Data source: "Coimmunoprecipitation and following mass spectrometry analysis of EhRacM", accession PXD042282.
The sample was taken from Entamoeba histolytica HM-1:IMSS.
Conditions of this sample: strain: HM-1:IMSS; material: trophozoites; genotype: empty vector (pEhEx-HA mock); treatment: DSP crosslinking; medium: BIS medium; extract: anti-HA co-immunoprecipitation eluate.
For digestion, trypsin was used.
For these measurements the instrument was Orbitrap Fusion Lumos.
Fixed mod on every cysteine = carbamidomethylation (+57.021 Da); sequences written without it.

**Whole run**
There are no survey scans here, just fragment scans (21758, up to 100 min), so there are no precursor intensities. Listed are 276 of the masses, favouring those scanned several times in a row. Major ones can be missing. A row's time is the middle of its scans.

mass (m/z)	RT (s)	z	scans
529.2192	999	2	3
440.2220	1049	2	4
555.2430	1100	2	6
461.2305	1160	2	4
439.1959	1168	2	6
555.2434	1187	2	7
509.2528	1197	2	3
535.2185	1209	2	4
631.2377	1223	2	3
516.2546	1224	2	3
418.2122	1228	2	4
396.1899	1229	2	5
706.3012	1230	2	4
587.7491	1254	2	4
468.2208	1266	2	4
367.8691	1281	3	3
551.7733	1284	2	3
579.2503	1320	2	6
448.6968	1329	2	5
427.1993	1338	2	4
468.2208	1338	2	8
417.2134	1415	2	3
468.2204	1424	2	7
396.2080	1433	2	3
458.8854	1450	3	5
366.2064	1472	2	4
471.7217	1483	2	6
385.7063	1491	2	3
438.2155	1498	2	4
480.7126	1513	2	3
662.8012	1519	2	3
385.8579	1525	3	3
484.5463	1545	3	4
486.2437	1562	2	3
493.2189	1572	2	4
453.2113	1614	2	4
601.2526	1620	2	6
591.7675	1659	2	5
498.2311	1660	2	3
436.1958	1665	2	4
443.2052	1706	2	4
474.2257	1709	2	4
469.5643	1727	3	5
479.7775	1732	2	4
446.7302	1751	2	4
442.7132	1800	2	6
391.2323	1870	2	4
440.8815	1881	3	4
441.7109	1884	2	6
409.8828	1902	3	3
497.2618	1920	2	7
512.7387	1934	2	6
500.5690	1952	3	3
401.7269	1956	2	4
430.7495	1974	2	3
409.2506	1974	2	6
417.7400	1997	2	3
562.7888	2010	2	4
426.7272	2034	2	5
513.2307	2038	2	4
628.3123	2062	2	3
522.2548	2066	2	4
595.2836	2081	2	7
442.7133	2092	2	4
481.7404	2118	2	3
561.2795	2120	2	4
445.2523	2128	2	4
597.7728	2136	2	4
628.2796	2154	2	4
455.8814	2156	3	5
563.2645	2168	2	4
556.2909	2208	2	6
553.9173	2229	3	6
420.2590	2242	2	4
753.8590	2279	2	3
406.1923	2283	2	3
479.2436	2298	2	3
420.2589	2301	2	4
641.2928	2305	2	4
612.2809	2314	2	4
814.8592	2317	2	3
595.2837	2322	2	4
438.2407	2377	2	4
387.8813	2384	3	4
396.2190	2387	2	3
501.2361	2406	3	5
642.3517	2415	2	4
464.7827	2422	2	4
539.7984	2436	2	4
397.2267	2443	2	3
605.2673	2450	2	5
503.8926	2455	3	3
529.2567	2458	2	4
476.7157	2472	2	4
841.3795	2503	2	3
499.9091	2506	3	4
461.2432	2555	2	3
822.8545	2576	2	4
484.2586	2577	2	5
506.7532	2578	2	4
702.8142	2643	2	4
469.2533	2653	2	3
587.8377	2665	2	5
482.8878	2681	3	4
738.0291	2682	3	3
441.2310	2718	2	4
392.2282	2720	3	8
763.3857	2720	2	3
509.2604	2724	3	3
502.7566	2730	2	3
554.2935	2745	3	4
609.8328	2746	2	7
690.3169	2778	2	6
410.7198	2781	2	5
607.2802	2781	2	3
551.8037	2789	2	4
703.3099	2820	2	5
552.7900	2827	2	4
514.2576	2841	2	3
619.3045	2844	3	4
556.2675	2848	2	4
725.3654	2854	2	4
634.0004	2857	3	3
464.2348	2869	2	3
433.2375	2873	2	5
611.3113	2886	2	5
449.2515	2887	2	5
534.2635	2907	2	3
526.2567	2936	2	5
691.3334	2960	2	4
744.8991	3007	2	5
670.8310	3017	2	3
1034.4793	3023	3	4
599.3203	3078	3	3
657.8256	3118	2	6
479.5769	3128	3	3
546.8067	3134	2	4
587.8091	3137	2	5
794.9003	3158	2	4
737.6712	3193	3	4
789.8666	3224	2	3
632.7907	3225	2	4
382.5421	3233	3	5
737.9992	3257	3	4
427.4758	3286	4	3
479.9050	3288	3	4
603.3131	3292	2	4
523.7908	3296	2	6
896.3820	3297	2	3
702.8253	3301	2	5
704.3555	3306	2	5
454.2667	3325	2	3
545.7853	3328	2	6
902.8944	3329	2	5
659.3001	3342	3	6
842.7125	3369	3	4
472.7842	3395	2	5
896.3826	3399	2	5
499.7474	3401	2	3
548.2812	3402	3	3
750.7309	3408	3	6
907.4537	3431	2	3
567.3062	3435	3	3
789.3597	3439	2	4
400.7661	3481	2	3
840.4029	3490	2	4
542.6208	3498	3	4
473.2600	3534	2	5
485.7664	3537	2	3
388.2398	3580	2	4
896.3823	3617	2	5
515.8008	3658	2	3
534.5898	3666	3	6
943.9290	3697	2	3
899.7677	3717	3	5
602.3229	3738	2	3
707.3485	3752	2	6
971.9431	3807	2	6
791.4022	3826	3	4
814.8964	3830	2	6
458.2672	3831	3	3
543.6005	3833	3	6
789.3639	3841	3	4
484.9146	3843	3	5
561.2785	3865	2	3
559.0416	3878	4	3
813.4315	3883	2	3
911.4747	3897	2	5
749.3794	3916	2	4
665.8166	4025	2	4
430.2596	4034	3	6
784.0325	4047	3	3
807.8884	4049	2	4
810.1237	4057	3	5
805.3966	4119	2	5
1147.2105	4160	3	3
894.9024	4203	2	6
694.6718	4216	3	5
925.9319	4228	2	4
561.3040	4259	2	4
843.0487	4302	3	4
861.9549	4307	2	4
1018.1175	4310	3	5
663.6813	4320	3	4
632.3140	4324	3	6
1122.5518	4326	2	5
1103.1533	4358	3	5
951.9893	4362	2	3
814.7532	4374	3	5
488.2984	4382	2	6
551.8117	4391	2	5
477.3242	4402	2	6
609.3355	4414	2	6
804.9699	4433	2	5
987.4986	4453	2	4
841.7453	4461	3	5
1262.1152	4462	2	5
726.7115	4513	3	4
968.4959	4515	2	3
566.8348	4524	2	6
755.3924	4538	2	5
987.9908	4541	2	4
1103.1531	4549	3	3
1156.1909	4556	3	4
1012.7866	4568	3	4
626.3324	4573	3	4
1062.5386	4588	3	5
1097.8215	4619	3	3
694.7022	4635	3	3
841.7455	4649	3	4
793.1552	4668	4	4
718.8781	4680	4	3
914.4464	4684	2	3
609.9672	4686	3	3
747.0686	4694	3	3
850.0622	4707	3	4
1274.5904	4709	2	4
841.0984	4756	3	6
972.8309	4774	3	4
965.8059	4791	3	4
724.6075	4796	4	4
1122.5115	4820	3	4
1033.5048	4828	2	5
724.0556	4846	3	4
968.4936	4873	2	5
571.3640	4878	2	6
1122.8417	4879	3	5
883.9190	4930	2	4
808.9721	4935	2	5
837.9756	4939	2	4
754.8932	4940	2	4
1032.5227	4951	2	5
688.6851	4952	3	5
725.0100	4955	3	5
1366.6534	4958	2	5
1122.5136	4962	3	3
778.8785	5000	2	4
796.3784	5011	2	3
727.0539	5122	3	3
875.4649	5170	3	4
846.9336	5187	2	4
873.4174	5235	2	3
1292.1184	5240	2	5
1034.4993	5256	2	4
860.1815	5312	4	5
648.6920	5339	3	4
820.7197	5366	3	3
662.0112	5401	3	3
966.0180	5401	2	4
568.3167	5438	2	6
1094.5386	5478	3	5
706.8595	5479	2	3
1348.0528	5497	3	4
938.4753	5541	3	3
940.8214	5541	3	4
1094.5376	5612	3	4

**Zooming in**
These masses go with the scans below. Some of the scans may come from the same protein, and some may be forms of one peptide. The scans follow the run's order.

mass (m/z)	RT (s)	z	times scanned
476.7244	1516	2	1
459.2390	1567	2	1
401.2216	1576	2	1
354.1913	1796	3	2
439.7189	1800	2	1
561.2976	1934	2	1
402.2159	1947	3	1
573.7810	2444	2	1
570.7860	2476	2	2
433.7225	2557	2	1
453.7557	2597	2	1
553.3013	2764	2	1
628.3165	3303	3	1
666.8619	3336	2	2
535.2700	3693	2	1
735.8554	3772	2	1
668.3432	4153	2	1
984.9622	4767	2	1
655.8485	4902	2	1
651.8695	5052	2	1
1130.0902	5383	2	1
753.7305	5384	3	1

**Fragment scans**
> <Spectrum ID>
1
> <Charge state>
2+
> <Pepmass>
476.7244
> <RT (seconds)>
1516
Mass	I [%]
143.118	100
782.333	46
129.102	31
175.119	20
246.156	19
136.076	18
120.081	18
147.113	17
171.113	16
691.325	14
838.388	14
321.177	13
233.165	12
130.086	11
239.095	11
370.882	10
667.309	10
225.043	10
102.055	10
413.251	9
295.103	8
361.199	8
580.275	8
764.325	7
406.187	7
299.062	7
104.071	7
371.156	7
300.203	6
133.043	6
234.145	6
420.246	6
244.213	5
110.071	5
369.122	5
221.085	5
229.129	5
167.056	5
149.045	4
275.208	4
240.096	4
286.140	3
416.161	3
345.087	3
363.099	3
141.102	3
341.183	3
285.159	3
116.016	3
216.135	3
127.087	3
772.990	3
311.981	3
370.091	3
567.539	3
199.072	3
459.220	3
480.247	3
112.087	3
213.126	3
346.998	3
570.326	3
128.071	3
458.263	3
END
Identified fragments: y_1-H2O = 129.102; y_1-NH3 = 130.086; imm(C(cam)) = 133.043; a_2 = 143.118; y_1 = 147.113; b_2 = 171.113; y_2-H2O = 216.135; y_2 = 234.145; b_3 = 286.140; y_3 = 321.177; internal DSC-H2O = 345.087; internal DSC = 363.099; y_4 = 420.246; y_5 = 580.275; y_6 = 667.309; y_7-H2O = 764.325; y_7 = 782.333
Best candidate: GIDSCVSSK (0.99)
Protein: Ras guanine nucleotide exchange factor, putative (EHI_070760, C4M5T3)

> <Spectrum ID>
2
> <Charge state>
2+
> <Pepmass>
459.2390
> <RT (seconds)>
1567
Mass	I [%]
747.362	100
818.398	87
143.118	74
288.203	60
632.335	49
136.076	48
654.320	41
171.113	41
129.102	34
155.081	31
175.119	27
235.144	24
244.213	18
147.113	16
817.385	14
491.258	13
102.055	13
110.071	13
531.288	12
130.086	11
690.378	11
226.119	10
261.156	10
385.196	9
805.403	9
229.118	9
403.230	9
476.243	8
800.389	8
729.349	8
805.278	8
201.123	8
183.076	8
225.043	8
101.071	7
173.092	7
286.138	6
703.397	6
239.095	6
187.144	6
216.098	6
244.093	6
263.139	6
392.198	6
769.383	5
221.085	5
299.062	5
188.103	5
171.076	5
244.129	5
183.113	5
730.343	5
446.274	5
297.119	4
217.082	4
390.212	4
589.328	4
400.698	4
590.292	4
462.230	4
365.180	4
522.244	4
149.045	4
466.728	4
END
Identified fragments: imm(Q) = 101.071; a_2 = 143.118; b_2 = 171.113; y_1 = 175.119; internal QD-CO = 216.098; internal DT = 217.082; internal QD = 244.093; b_3 = 286.138; y_2 = 288.203; y_6-H2O++ = 365.180; y_7-H2O++ = 400.698; y_3 = 403.230; y_4 = 531.288; y_5 = 632.335; y_6-H2O = 729.349; y_6-NH3 = 730.343; y_6 = 747.362; y_7-H2O = 800.389; y_7 = 818.398
Best candidate: VADTQDLR (0.99)
Protein: AP complex subunit beta (EHI_023600, A0A8U0WPZ3)
Probable second peptide in the scan: LDTLSGGQK, charge 2, m/z 459.75; its peaks: y_1 = 147.113; b_2 = 229.118; y_5 = 476.243; y_6 = 589.328; y_7 = 690.378; y_8 = 805.403

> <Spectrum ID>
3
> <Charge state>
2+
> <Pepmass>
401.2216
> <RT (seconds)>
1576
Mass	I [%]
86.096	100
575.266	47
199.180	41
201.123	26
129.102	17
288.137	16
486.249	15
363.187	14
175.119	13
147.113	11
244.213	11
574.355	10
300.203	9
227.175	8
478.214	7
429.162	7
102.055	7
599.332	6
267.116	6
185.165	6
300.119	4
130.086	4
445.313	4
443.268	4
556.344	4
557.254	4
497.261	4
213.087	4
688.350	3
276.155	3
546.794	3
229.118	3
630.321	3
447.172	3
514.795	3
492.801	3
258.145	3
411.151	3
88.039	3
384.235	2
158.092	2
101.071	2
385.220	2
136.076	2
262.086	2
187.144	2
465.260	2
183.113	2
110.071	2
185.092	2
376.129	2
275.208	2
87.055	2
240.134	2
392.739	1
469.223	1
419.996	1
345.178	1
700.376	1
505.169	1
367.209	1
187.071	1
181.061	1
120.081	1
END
Identified fragments: imm(L/I) = 86.096; imm(D) = 88.039; imm(E) = 102.055; y_1-H2O = 129.102; y_1-NH3 = 130.086; y_1 = 147.113; internal PD-CO = 185.092; a_2 = 199.180; internal PD = 213.087; b_2 = 227.175; y_2-H2O = 258.145; y_2 = 276.155; y_5++ = 288.137; internal PDS = 300.119; y_3-H2O = 345.178; y_3 = 363.187; internal PDSE = 429.162; y_4 = 478.214; y_5-H2O = 557.254; y_5 = 575.266; y_6 = 688.350
Best candidate: ILPDSEK (0.98)
Protein: Ras guanine nucleotide exchange factor, putative (EHI_070760, C4M5T3)

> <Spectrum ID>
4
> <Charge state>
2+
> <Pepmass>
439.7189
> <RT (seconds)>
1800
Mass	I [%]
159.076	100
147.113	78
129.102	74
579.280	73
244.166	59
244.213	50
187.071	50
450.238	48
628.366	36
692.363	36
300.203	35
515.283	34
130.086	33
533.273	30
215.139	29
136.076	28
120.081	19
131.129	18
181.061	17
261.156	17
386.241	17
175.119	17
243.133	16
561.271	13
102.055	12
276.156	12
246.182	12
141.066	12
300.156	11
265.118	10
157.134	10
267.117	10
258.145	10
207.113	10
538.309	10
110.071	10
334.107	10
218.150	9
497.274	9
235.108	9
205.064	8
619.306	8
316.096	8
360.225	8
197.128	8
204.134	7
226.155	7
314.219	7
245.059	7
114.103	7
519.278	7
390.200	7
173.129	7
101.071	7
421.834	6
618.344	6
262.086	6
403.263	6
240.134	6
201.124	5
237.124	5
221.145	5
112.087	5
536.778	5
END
Identified fragments: imm(E) = 102.055; y_1-H2O = 129.102; y_1-NH3 = 130.086; y_1 = 147.113; a_2 = 159.076; b_2 = 187.071; y_2 = 246.182; b_3 = 300.156; internal EGM[+15.9949]-H2O = 316.096; internal EGM[+15.9949] = 334.107; y_4-CH4SO = 386.241; y_4 = 450.238; y_5-CH4SO = 515.283; y_5-H2O = 561.271; y_5 = 579.280; y_6-CH4SO = 628.366; y_6 = 692.363
Best candidate: DALEGM[+15.9949]VK (0.99)
Protein: Ras guanine nucleotide exchange factor, putative (EHI_070760, C4M5T3)

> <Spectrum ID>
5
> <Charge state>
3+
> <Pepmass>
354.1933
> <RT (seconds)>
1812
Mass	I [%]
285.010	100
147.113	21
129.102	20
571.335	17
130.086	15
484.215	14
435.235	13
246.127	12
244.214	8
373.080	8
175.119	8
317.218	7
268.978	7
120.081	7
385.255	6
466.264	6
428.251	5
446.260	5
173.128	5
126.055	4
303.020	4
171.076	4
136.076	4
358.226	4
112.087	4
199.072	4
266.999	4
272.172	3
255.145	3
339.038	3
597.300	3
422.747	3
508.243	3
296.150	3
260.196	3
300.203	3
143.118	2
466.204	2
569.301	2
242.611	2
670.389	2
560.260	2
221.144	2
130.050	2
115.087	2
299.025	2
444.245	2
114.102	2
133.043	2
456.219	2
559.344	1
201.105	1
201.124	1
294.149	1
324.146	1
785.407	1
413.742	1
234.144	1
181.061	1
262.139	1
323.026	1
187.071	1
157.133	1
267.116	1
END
Identified fragments: imm(R-NH3) = 112.087; y_1-H2O = 129.102; y_1-NH3 = 130.086; y_1 = 147.113; b_2-H2O = 199.072; b_4-H2O++ = 242.611; y_2 = 260.196; y_3 = 317.218; y_6++ = 358.226; y_7-H2O++ = 413.742; y_7++ = 422.747; y_4-H2O = 428.251; y_4 = 446.260; y_8++ = 466.264; b_4-H2O = 484.215; y_5 = 559.344; b_5-H2O = 597.300
Best candidate: ESERIEGLK (0.99)
Protein: AP complex subunit beta (EHI_023600, A0A8U0WPZ3)

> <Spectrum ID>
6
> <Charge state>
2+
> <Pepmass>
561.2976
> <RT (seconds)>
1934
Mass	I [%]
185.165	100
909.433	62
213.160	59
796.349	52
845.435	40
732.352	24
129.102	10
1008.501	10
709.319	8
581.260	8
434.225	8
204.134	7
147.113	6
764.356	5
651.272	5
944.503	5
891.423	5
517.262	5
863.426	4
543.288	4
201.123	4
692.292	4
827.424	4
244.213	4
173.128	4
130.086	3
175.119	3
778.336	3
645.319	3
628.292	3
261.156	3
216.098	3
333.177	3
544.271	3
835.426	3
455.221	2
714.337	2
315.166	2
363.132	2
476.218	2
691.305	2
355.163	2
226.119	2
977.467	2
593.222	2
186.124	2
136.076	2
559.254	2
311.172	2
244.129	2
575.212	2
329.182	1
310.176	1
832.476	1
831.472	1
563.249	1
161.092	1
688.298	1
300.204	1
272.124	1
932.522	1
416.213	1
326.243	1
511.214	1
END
Identified fragments: y_1-H2O = 129.102; y_1-NH3 = 130.086; y_1 = 147.113; internal IS-CO = 173.128; a_2 = 185.165; y_2-H2O = 186.124; internal IS = 201.123; y_2 = 204.134; b_2 = 213.160; internal SQ = 216.098; internal ISQ-H2O = 311.172; y_3-H2O = 315.166; b_3 = 326.243; internal ISQ = 329.182; y_3 = 333.177; y_6++ = 355.163; internal SQM[+15.9949] = 363.132; y_4-H2O = 416.213; y_4 = 434.225; y_8++ = 455.221; internal ISQM[+15.9949] = 476.218; y_5-CH4SO = 517.262; y_5-H2O = 563.249; y_5 = 581.260; y_6-CH4SO = 645.319; y_6-H2O = 691.305; y_6-NH3 = 692.292; y_6 = 709.319; y_7-CH4SO = 732.352; y_7-H2O = 778.336; y_7 = 796.349; y_8-CH4SO = 845.435; y_8-H2O = 891.423; y_8 = 909.433; y_9-CH4SO = 944.503; y_9 = 1008.501
Best candidate: IVISQM[+15.9949]TEGK (0.99)
Protein: AP complex subunit beta (EHI_023600, A0A8U0WPZ3)

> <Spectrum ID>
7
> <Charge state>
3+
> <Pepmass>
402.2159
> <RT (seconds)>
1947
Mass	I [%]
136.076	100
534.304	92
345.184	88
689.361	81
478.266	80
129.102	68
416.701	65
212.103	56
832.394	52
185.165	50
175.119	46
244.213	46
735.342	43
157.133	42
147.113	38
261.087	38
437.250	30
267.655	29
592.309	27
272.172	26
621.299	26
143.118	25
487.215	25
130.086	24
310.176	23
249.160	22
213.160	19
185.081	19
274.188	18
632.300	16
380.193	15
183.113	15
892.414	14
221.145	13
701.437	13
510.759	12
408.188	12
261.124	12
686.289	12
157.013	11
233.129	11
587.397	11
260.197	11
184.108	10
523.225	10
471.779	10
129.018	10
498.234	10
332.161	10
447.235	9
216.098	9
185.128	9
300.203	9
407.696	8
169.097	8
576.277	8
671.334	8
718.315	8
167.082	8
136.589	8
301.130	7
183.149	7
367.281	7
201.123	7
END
Identified fragments: imm(Y) = 136.076; a_2 = 157.133; y_1 = 175.119; b_2 = 185.128; y_4++ = 267.655; y_2 = 274.188; y_6-H2O++ = 380.193; y_3 = 437.250; internal KDQD = 487.215; y_8++ = 510.759; y_4 = 534.304; y_5-NH3 = 632.300; b_6 = 671.334; y_7 = 892.414
Best candidate: ALKDQDPYVR (0.99)
Protein: AP complex subunit beta (EHI_023600, A0A8U0WPZ3)
Probable second peptide in the scan: VLYPNSSHYK, charge 3, m/z 403.21; its peaks: y_1 = 147.113; b_2 = 213.160; y_2 = 310.176; y_3 = 447.235; y_5 = 621.299; y_6 = 735.342; y_7 = 832.394

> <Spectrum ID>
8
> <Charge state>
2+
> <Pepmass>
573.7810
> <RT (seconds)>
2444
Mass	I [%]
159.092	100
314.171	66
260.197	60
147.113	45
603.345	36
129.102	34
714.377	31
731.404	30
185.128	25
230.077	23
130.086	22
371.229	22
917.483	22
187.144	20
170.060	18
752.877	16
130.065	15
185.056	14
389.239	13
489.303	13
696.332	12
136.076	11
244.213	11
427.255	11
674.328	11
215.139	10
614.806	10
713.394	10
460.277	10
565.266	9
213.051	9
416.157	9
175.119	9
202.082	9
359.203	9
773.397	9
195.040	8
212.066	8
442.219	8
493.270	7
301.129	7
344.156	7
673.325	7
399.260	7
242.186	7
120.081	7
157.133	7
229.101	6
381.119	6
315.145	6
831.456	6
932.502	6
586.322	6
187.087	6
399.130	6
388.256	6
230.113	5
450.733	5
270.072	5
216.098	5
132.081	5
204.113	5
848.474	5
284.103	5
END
Identified fragments: y_1-H2O = 129.102; y_1-NH3 = 130.086; y_1 = 147.113; imm(W) = 159.092; a_2 = 202.082; b_2-H2O = 212.066; b_2-NH3 = 213.051; internal NT = 216.098; b_2 = 230.077; internal TQ = 230.113; y_2-H2O = 242.186; y_2 = 260.197; internal NW = 301.129; internal WQ = 315.145; internal QNT = 344.156; y_3-NH3 = 371.229; y_3 = 388.256; b_3-NH3 = 399.130; b_3 = 416.157; y_7-NH3++ = 450.733; y_4 = 489.303; precursor-NH3++ = 565.266; y_5-NH3 = 586.322; y_5 = 603.345; y_6-H2O = 713.394; y_6-NH3 = 714.377; y_6 = 731.404; y_7 = 917.483
Best candidate: DNWQNTQLK (0.99)
Protein: Ras guanine nucleotide exchange factor, putative (EHI_070760, C4M5T3)

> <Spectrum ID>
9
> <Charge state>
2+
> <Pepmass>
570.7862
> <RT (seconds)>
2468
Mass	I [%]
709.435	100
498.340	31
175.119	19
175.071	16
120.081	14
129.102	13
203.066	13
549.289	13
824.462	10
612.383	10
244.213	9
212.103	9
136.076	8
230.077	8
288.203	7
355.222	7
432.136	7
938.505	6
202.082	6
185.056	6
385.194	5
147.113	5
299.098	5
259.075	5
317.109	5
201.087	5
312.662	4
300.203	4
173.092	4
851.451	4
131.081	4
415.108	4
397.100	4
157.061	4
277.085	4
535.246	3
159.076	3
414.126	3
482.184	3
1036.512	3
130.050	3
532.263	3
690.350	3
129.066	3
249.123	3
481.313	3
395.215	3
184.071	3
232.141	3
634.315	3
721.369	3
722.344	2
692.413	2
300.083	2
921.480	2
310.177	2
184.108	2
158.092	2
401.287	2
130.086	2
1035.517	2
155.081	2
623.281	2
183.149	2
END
Identified fragments: y_1-NH3 = 158.092; a_2 = 175.071; y_1 = 175.119; internal SN-H2O = 184.071; internal PN-CO = 184.108; b_2-H2O = 185.056; internal SN = 202.082; b_2 = 203.066; internal PN = 212.103; internal ND = 230.077; y_2 = 288.203; b_3-H2O = 299.098; b_3-NH3 = 300.083; b_3 = 317.109; y_6++ = 355.222; y_3 = 401.287; b_4-H2O = 414.126; b_4-NH3 = 415.108; b_4 = 432.136; y_4-NH3 = 481.313; y_4 = 498.340; y_5 = 612.383; y_6-NH3 = 692.413; y_6 = 709.435; y_7 = 824.462; y_8-NH3 = 921.480; y_8 = 938.505
Best candidate: DSNDPNPIIR (0.99)
Protein: AP complex subunit beta (EHI_023600, A0A8U0WPZ3)

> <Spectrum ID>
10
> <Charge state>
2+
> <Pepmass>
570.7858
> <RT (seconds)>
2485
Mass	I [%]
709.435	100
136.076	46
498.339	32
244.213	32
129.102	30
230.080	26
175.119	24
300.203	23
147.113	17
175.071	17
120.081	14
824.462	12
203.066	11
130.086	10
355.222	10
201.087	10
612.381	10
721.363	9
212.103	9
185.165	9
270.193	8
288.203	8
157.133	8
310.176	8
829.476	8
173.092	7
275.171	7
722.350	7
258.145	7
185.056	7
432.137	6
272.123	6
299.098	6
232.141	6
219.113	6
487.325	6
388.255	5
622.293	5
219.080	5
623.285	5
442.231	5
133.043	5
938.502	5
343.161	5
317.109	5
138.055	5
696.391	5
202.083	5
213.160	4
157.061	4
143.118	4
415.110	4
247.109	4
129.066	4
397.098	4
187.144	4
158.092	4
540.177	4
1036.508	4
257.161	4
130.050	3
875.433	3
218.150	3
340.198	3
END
Same precursor as scan 9 and at about the same time. The peaks in common include scan 9's y_1, y_2, y_4, y_5, y_6, y_6++, y_7 and y_8.
Identified fragments: y_1-NH3 = 158.092; a_2 = 175.071; y_1 = 175.119; b_2-H2O = 185.056; b_2 = 203.066; y_2-H2O = 270.193; y_2 = 288.203; b_3-H2O = 299.098; b_3 = 317.109; y_6++ = 355.222; b_4-NH3 = 415.110; b_4 = 432.137; y_4 = 498.339; y_5 = 612.381; y_6 = 709.435; y_7 = 824.462; y_8 = 938.502
Best candidate: DSNDPNPIIR (0.99)
Protein: AP complex subunit beta (EHI_023600, A0A8U0WPZ3)

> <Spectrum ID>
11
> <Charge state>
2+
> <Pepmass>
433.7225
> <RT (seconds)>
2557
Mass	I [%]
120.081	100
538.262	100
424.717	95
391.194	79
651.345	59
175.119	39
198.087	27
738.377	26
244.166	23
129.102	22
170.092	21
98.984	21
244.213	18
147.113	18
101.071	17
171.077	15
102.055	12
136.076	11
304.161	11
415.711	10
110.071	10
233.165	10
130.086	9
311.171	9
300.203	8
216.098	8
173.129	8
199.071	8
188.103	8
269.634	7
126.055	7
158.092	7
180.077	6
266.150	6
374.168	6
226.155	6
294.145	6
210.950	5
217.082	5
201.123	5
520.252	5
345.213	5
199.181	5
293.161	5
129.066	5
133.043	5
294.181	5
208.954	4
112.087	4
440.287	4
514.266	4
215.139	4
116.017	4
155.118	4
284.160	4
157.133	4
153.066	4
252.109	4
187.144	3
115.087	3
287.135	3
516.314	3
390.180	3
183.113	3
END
Identified fragments: a_1 = 101.071; imm(E) = 102.055; imm(R-NH3) = 112.087; imm(F) = 120.081; y_1-NH3 = 158.092; internal SL-CO = 173.129; y_1 = 175.119; internal SL-H2O = 183.113; a_2 = 188.103; b_2-H2O = 198.087; b_2-NH3 = 199.071; internal SL = 201.123; b_2 = 216.098; internal SE = 217.082; y_4++ = 269.634; y_2-NH3 = 287.135; y_2 = 304.161; b_3-H2O = 311.171; y_3-NH3 = 374.168; y_3 = 391.194; precursor-H2O++ = 424.717; y_4-H2O = 520.252; y_4 = 538.262; y_5 = 651.345; y_6 = 738.377
Best candidate: QSLFSER (0.99)
Protein: Ras guanine nucleotide exchange factor, putative (EHI_070760, C4M5T3)

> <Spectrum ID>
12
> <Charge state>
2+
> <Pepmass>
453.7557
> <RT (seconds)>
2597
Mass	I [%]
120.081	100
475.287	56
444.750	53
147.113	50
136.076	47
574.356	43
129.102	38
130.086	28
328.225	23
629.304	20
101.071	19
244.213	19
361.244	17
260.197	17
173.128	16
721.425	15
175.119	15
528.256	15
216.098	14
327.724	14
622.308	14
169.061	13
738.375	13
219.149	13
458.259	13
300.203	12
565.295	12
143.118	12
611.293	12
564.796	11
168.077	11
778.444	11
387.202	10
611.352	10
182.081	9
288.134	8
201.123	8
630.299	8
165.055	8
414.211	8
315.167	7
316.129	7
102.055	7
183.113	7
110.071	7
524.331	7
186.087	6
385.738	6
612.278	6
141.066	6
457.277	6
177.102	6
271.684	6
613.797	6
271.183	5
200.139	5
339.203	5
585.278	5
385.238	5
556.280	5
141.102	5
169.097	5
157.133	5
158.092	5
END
Identified fragments: a_1 = 101.071; imm(F) = 120.081; y_1-H2O = 129.102; y_1-NH3 = 130.086; y_1 = 147.113; a_2 = 158.092; b_2-H2O = 168.077; b_2-NH3 = 169.061; b_2 = 186.087; internal NT = 216.098; y_2 = 260.197; internal VNT = 315.167; b_3-NH3 = 316.129; y_3 = 361.244; b_4-H2O = 414.211; precursor-H2O++ = 444.750; y_4-H2O = 457.277; y_4-NH3 = 458.259; y_4 = 475.287; b_5-H2O = 528.256; y_5 = 574.356; b_6-H2O = 629.304; y_6 = 721.425; y_7 = 778.444
Best candidate: QGFVNTLK (0.99)
Protein: AP complex subunit beta (EHI_023600, A0A8U0WPZ3)

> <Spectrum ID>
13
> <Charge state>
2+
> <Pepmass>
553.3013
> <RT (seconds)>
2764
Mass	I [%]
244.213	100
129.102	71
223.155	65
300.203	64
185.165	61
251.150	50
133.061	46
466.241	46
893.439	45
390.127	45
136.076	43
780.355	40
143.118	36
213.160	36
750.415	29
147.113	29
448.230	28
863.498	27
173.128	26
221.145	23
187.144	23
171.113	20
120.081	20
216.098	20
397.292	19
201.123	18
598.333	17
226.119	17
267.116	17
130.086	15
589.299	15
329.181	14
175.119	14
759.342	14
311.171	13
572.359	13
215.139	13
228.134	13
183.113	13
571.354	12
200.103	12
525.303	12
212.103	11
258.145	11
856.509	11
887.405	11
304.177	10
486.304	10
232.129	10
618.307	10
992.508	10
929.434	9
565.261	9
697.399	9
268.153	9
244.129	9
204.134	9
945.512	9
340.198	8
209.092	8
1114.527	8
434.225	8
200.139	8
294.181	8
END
Relative to scan 6, the neutral mass is about 15.99 Da lighter. Shared peaks include that scan's b_2, y_1, y_2 and y_4. Shifted by that mass: that scan's y_5 to 565.261, y_7 to 780.355, y_8 to 893.439, y_9 to 992.508.
Identified fragments: y_1-H2O = 129.102; y_1-NH3 = 130.086; y_1 = 147.113; a_2 = 185.165; y_2 = 204.134; b_2 = 213.160; y_4 = 434.225; y_5 = 565.261; y_7 = 780.355; y_8 = 893.439; y_9 = 992.508
Best candidate: IVISQMTEGK (0.99)
Protein: AP complex subunit beta (EHI_023600, A0A8U0WPZ3)

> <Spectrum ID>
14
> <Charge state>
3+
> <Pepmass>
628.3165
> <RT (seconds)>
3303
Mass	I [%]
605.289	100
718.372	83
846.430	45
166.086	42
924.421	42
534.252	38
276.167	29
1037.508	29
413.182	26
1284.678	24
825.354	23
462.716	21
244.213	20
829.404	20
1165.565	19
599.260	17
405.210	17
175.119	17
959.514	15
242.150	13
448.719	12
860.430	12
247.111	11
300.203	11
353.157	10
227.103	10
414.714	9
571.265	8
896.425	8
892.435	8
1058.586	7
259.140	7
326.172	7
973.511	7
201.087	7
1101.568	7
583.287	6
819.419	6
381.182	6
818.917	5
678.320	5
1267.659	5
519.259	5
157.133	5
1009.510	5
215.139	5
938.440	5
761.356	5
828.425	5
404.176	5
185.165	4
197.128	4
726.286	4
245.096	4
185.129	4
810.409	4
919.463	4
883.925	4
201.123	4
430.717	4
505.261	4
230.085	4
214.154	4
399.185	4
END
Identified fragments: internal LA-CO = 157.133; y_1 = 175.119; internal LA = 185.129; internal AE = 201.087; internal LQ-CO = 214.154; internal PE = 227.103; internal LQ = 242.150; b_2 = 247.111; y_2-NH3 = 259.140; y_2 = 276.167; internal PEV = 326.172; internal TNH = 353.157; b_7-H2O++ = 404.176; y_3 = 405.210; b_7++ = 413.182; y_7-H2O++ = 414.714; b_8++ = 462.716; b_9++ = 519.259; y_4 = 534.252; a_5 = 571.265; b_10++ = 583.287; b_5 = 599.260; y_5 = 605.289; y_6 = 718.372; b_7-CH4SO = 761.356; y_14-NH3++ = 810.409; y_14++ = 818.917; y_14++ isotope = 819.419; b_7 = 825.354; y_7-H2O = 828.425; y_7-NH3 = 829.404; y_7 = 846.430; b_8-CH4SO = 860.430; y_15-NH3++ = 883.925; y_15++ = 892.435; a_8 = 896.425; b_8 = 924.421; y_8 = 959.514; b_9-CH4SO = 973.511; a_9 = 1009.510; b_9 = 1037.508; y_9 = 1058.586; b_10-CH4SO = 1101.568; b_10 = 1165.565; y_11-NH3 = 1267.659; y_11 = 1284.678
Best candidate: VM[+15.9949]TNHPEVLQLAEETR (0.99)
Protein: Ras guanine nucleotide exchange factor, putative (EHI_070760, C4M5T3)

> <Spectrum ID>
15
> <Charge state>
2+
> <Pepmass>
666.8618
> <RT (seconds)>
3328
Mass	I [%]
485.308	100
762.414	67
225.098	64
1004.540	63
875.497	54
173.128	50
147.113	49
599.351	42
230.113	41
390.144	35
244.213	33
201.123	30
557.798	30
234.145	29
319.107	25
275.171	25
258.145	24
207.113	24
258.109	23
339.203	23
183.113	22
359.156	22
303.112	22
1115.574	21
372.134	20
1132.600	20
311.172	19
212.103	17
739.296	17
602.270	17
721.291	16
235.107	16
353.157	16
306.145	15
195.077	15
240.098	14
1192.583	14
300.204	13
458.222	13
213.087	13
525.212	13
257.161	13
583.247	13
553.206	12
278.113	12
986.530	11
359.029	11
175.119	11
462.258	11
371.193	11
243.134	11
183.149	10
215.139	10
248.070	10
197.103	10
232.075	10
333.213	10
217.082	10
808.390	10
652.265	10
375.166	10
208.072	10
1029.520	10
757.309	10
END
Identified fragments: y_1 = 147.113; a_2 = 173.128; b_2-H2O = 183.113; b_2 = 201.123; internal NP = 212.103; internal EL-CO = 215.139; internal TQ = 230.113; internal QE-H2O = 240.098; internal EL = 243.134; y_2-H2O = 257.161; internal QE = 258.109; y_2-NH3 = 258.145; y_2 = 275.171; internal YN = 278.113; b_3-H2O = 311.172; internal PLQ = 339.203; internal TQE = 359.156; internal QEL = 371.193; internal YNP = 375.166; b_4 = 458.222; y_4 = 485.308; y_9-H2O++ = 557.798; y_5 = 599.351; y_6 = 762.414; y_7 = 875.497; y_8-H2O = 986.530; y_8 = 1004.540; y_9-NH3 = 1115.574; y_9 = 1132.600
Best candidate: VTQELYNPLQK (0.99)
Protein: AP complex subunit beta (EHI_023600, A0A8U0WPZ3)

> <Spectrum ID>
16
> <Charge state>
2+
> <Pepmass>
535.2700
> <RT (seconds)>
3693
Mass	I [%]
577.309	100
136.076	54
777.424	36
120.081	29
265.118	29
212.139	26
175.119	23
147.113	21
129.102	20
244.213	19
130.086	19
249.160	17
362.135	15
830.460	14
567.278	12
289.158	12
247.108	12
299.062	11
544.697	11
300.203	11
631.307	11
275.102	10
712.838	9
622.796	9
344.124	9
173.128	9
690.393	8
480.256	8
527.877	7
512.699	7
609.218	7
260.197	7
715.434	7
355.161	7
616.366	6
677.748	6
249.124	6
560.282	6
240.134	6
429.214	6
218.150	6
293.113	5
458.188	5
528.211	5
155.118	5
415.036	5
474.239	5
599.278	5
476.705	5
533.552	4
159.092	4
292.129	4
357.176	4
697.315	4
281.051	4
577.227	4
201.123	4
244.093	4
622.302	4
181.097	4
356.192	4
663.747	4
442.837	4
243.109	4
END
Identified fragments: imm(F) = 120.081; imm(Y) = 136.076; internal SL-CO = 173.128; y_1 = 175.119; internal SL = 201.123; a_2 = 265.118; b_2-H2O = 275.102; y_5++ = 289.158; b_2 = 293.113; b_3-H2O = 362.135; y_4 = 480.256; y_5-NH3 = 560.282; y_5 = 577.309; y_6 = 690.393; y_7 = 777.424
Best candidate: EYSLPSFAR (0.99)
Protein: Ras guanine nucleotide exchange factor, putative (EHI_070760, C4M5T3)

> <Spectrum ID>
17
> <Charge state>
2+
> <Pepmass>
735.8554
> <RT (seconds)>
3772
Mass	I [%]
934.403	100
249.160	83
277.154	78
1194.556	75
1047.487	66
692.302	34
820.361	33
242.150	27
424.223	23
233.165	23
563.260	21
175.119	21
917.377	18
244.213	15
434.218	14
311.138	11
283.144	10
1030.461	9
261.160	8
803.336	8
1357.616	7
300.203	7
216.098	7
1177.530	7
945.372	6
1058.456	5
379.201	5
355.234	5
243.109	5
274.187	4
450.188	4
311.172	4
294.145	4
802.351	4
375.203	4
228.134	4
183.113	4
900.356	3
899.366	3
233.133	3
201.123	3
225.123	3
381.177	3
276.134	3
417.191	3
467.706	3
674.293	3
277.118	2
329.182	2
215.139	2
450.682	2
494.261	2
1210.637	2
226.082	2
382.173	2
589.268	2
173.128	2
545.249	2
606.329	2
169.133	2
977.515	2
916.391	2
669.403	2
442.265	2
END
Identified fragments: y_1 = 175.119; internal LN = 228.134; internal FL-CO = 233.165; internal NQ = 243.109; a_2 = 249.160; internal FL = 261.160; y_2 = 274.187; b_2 = 277.154; internal YF-CO = 283.144; internal YF = 311.138; internal FLN = 375.203; y_3-NH3 = 417.191; b_3 = 424.223; y_3 = 434.218; y_7++ = 467.706; y_4-H2O = 545.249; y_4 = 563.260; y_9-NH3++ = 589.268; y_5-H2O = 674.293; y_5 = 692.302; y_6-H2O = 802.351; y_6-NH3 = 803.336; y_6 = 820.361; y_7-H2O = 916.391; y_7-NH3 = 917.377; y_7 = 934.403; y_8-NH3 = 1030.461; y_8 = 1047.487; y_9-NH3 = 1177.530; y_9 = 1194.556; y_10 = 1357.616
Best candidate: LYFLNQEECVR (0.99)
Protein: AP complex subunit beta (EHI_023600, A0A8U0WPZ3)

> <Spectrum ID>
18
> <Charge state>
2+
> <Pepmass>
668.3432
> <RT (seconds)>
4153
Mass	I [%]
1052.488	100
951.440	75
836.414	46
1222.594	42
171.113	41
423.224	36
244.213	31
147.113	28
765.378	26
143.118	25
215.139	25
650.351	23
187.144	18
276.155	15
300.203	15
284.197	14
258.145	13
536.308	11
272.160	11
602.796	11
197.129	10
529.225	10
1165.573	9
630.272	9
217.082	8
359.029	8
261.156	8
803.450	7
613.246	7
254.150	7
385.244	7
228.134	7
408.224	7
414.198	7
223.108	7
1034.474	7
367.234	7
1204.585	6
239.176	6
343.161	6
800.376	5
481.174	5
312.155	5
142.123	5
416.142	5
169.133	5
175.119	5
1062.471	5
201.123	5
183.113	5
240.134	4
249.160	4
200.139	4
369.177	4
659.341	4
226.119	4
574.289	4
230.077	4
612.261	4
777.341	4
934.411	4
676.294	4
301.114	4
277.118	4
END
Identified fragments: a_2 = 143.118; y_1 = 147.113; b_2 = 171.113; internal LT-CO = 187.144; internal LT-H2O = 197.129; internal NL-CO = 200.139; internal LT = 215.139; internal TD = 217.082; internal NL = 228.134; internal DN = 230.077; internal GLT-H2O = 254.150; y_2-H2O = 258.145; internal GLT = 272.160; y_2 = 276.155; internal FE = 277.118; b_3 = 284.197; internal ADN = 301.114; internal DNL = 343.161; b_4-H2O = 367.234; b_4 = 385.244; internal ADNL = 414.198; internal DADN = 416.142; y_3 = 423.224; y_4 = 536.308; y_10-H2O++ = 574.289; y_11-H2O++ = 602.796; y_5 = 650.351; precursor-H2O++ = 659.341; y_6 = 765.378; b_8 = 800.376; y_7 = 836.414; y_8-NH3 = 934.411; y_8 = 951.440; y_9-H2O = 1034.474; y_9 = 1052.488; y_10 = 1165.573; y_11-H2O = 1204.585; y_11 = 1222.594
Best candidate: LGLTDADNLFEK (0.99)
Protein: Ras guanine nucleotide exchange factor, putative (EHI_070760, C4M5T3)

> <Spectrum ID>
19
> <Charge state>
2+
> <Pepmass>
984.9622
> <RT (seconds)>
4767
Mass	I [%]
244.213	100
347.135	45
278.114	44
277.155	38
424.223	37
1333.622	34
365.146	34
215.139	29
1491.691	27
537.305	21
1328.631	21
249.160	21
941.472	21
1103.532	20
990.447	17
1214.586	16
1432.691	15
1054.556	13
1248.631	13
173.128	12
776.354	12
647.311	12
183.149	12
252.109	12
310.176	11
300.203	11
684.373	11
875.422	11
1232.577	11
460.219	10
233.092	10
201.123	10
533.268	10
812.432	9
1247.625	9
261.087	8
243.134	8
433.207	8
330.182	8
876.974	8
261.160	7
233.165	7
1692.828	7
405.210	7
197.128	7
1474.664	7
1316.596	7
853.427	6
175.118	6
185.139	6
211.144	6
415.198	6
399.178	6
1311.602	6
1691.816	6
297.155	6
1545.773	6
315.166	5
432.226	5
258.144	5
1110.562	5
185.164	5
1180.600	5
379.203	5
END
Identified fragments: b_2-NH3 = 261.087; b_2 = 278.114; internal NSI-H2O = 297.155; y_2 = 310.176; internal NSI = 315.166; b_3-H2O = 347.135; b_3 = 365.146; b_4-H2O = 460.219; y_4 = 537.305; y_5 = 684.373; y_6 = 812.432; y_7 = 941.472; y_8 = 1054.556; y_9 = 1214.586; y_10-NH3 = 1311.602; y_10 = 1328.631; y_11-NH3 = 1474.664; y_11 = 1491.691; y_13 = 1691.816; y_13 isotope = 1692.828
Best candidate: YNSIYNCIEQFNLYK (0.98)
Protein: Ras guanine nucleotide exchange factor, putative (EHI_070760, C4M5T3)

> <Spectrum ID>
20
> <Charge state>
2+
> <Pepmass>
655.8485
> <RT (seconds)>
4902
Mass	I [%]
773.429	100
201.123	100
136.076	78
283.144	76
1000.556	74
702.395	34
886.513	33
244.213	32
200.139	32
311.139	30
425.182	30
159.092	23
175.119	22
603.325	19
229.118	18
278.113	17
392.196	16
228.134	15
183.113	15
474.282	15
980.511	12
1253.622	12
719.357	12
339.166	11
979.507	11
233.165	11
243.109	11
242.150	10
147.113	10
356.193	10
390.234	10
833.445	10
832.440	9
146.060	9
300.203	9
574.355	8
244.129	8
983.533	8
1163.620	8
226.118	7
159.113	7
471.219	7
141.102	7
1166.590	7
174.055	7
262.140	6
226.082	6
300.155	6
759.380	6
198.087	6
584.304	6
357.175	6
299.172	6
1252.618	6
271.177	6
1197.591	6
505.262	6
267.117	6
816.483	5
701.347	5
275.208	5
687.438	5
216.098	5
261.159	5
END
Identified fragments: imm(Y) = 136.076; imm(W) = 159.092; y_1 = 175.119; internal NI-CO = 200.139; internal VE-CO = 201.123; internal NI = 228.134; internal VE = 229.118; y_2-NH3 = 271.177; internal YN = 278.113; a_2 = 283.144; internal NIA = 299.172; internal AVE = 300.155; b_2 = 311.139; b_3 = 425.182; y_3 = 474.282; y_4 = 603.325; y_5 = 702.395; y_6 = 773.429; y_7 = 886.513; y_8-NH3 = 983.533; y_8 = 1000.556; y_9 = 1163.620
Best candidate: FYNIAVEWLR (0.99)
Protein: Ras guanine nucleotide exchange factor, putative (EHI_070760, C4M5T3)

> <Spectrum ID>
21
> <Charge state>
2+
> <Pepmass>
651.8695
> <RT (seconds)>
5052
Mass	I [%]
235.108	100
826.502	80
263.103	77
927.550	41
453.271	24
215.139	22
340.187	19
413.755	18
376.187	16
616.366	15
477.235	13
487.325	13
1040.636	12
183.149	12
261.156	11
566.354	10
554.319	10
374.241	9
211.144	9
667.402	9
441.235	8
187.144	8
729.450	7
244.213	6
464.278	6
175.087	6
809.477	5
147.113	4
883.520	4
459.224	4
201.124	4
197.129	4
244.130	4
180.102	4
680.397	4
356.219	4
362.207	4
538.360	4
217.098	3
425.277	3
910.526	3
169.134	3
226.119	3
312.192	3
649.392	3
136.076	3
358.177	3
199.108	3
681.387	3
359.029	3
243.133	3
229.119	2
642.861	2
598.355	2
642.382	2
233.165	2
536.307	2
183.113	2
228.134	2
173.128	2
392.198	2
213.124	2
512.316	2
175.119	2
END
Identified fragments: y_1 = 147.113; internal PI-CO = 183.149; internal IT-CO = 187.144; internal IT-H2O = 197.129; internal TP = 199.108; internal PI = 211.144; internal IT = 215.139; internal LN = 228.134; a_2 = 235.108; internal IE = 243.133; y_2-NH3 = 244.130; y_2 = 261.156; b_2 = 263.103; internal ITP = 312.192; internal PIE = 340.187; internal IEL = 356.219; b_3-H2O = 358.177; internal FIT = 362.207; y_3 = 374.241; b_3 = 376.187; y_7++ = 413.755; internal ITPI = 425.277; internal TPIE = 441.235; internal PIEL = 453.271; b_4-H2O = 459.224; y_8++ = 464.278; b_4 = 477.235; y_4 = 487.325; internal PIELL = 566.354; y_5-H2O = 598.355; y_5 = 616.366; precursor-H2O++ = 642.861; internal PIELLN = 680.397; y_6 = 729.450; y_7-NH3 = 809.477; y_7 = 826.502; y_8-NH3 = 910.526; y_8 = 927.550; y_9 = 1040.636
Best candidate: DFITPIELLNK (0.99)
Protein: Ras guanine nucleotide exchange factor, putative (EHI_070760, C4M5T3)

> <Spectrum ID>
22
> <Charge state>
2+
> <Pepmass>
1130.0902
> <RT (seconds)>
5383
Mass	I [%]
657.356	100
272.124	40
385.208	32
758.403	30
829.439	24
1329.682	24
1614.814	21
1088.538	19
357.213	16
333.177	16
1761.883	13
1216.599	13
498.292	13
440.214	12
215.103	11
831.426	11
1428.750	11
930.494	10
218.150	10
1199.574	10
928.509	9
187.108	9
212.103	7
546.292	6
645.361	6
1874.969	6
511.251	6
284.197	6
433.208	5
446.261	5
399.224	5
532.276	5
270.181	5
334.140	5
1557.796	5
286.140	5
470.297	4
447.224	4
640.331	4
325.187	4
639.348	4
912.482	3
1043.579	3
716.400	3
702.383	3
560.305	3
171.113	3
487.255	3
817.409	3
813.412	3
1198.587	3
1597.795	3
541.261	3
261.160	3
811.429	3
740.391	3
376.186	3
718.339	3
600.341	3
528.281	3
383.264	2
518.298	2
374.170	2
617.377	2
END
Identified fragments: internal GI = 171.113; a_2 = 187.108; internal PN = 212.103; b_2 = 215.103; y_2 = 218.150; internal LF = 261.160; internal VGI = 270.181; b_3 = 272.124; internal GIL = 284.197; internal GEV = 286.140; internal PNI = 325.187; y_3 = 333.177; internal FGE = 334.140; a_4 = 357.213; internal VGIL = 383.264; b_4 = 385.208; internal GEVL = 399.224; internal FGEV = 433.208; internal PNID = 440.214; y_4 = 446.261; internal LFGE = 447.224; a_5 = 470.297; b_5 = 498.292; internal PNIDA = 511.251; y_5 = 560.305; y_6-H2O = 639.348; y_6-NH3 = 640.331; b_6 = 645.361; y_6 = 657.356; b_7 = 702.383; y_7-H2O = 740.391; y_7 = 758.403; y_8-H2O = 811.429; b_8-H2O = 813.412; y_8 = 829.439; b_8 = 831.426; b_9-H2O = 912.482; y_9 = 928.509; b_9 = 930.494; b_10 = 1043.579; y_10 = 1088.538; y_11-H2O = 1198.587; y_11-NH3 = 1199.574; y_11 = 1216.599; y_12 = 1329.682; y_13 = 1428.750; y_14 = 1557.796; y_15-NH3 = 1597.795; y_15 = 1614.814; y_16 = 1761.883; y_17 = 1874.969
Best candidate: DVGILFGEVLQCVATPNIDAK (0.99)
Protein: AP complex subunit beta (EHI_023600, A0A8U0WPZ3)

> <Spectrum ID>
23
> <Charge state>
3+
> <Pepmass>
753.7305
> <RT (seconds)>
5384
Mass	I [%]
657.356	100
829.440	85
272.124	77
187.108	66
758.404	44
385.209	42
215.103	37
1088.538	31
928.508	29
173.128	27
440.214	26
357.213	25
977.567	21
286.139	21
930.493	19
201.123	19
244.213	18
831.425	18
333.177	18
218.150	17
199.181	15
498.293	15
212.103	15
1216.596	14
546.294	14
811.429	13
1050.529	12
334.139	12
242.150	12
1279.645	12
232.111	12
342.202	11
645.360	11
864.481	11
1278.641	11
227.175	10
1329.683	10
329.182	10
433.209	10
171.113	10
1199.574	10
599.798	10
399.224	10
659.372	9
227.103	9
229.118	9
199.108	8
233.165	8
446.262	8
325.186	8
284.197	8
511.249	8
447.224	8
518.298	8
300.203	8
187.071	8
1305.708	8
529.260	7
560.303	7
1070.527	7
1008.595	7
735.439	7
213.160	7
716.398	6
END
Same neutral mass as scan 22, in a different charge state and at about the same time. Recurring here: that scan's y_5, y_6, y_7, y_8, y_9, y_10, y_11 and y_12.
Identified fragments: internal GI = 171.113; internal GE = 187.071; a_2 = 187.108; internal TP = 199.108; internal IL-CO = 199.181; y_2-NH3 = 201.123; internal PN = 212.103; internal VL = 213.160; b_2 = 215.103; y_2 = 218.150; internal IL = 227.175; internal EV = 229.118; internal LQ = 242.150; b_3 = 272.124; internal GIL = 284.197; internal GEV = 286.139; internal PNI = 325.186; y_6++ = 329.182; y_3 = 333.177; internal FGE = 334.139; internal EVL = 342.202; a_4 = 357.213; b_4 = 385.209; internal GEVL = 399.224; internal FGEV = 433.209; internal PNID = 440.214; y_4 = 446.262; internal LFGE = 447.224; b_5 = 498.293; internal PNIDA = 511.249; y_5 = 560.303; y_11-H2O++ = 599.798; b_6 = 645.360; y_6 = 657.356; y_7 = 758.404; y_8-H2O = 811.429; y_8 = 829.440; b_8 = 831.425; y_9 = 928.508; b_9 = 930.493; y_10-H2O = 1070.527; y_10 = 1088.538; y_11-NH3 = 1199.574; y_11 = 1216.596; y_12 = 1329.683
Best candidate: DVGILFGEVLQCVATPNIDAK (0.99)
Protein: AP complex subunit beta (EHI_023600, A0A8U0WPZ3)

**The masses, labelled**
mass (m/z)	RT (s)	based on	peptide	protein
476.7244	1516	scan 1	GIDSCVSSK	Ras guanine nucleotide exchange factor, putative (C4M5T3)
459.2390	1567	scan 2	VADTQDLR	AP complex subunit beta (A0A8U0WPZ3)
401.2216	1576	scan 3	ILPDSEK	Ras guanine nucleotide exchange factor, putative (C4M5T3)
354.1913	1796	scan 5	ESERIEGLK	AP complex subunit beta (A0A8U0WPZ3)
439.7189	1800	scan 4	DALEGM[+15.9949]VK	Ras guanine nucleotide exchange factor, putative (C4M5T3)
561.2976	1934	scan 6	IVISQM[+15.9949]TEGK	AP complex subunit beta (A0A8U0WPZ3)
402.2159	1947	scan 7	ALKDQDPYVR	AP complex subunit beta (A0A8U0WPZ3)
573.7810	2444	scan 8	DNWQNTQLK	Ras guanine nucleotide exchange factor, putative (C4M5T3)
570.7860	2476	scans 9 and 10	DSNDPNPIIR	AP complex subunit beta (A0A8U0WPZ3)
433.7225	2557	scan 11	QSLFSER	Ras guanine nucleotide exchange factor, putative (C4M5T3)
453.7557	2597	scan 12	QGFVNTLK	AP complex subunit beta (A0A8U0WPZ3)
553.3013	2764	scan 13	IVISQMTEGK	AP complex subunit beta (A0A8U0WPZ3)
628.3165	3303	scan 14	VM[+15.9949]TNHPEVLQLAEETR	Ras guanine nucleotide exchange factor, putative (C4M5T3)
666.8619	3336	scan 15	VTQELYNPLQK	AP complex subunit beta (A0A8U0WPZ3)
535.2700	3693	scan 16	EYSLPSFAR	Ras guanine nucleotide exchange factor, putative (C4M5T3)
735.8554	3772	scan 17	LYFLNQEECVR	AP complex subunit beta (A0A8U0WPZ3)
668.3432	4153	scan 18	LGLTDADNLFEK	Ras guanine nucleotide exchange factor, putative (C4M5T3)
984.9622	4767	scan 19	YNSIYNCIEQFNLYK	Ras guanine nucleotide exchange factor, putative (C4M5T3)
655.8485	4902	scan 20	FYNIAVEWLR	Ras guanine nucleotide exchange factor, putative (C4M5T3)
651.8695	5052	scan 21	DFITPIELLNK	Ras guanine nucleotide exchange factor, putative (C4M5T3)
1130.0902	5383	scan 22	DVGILFGEVLQCVATPNIDAK	AP complex subunit beta (A0A8U0WPZ3)
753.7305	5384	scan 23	DVGILFGEVLQCVATPNIDAK	AP complex subunit beta (A0A8U0WPZ3)

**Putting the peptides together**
- Scans 1, 3, 4, 8, 11, 14, 16, 18, 19, 20 and 21: 11 peptides of Ras guanine nucleotide exchange factor, putative (EHI_070760, C4M5T3). These scans cover residues 28-43, 50-67, 137-156, 245-255, 397-420, 494-502 and 537-551 of its 583 residues.
- Scans 2, 5, 6, 7, 9, 10, 12, 13, 15, 17, 22 and 23: 9 peptides of AP complex subunit beta (EHI_023600, A0A8U0WPZ3). These scans cover residues 11-18, 26-65, 93-102, 117-137 and 147-165 of its 724 residues.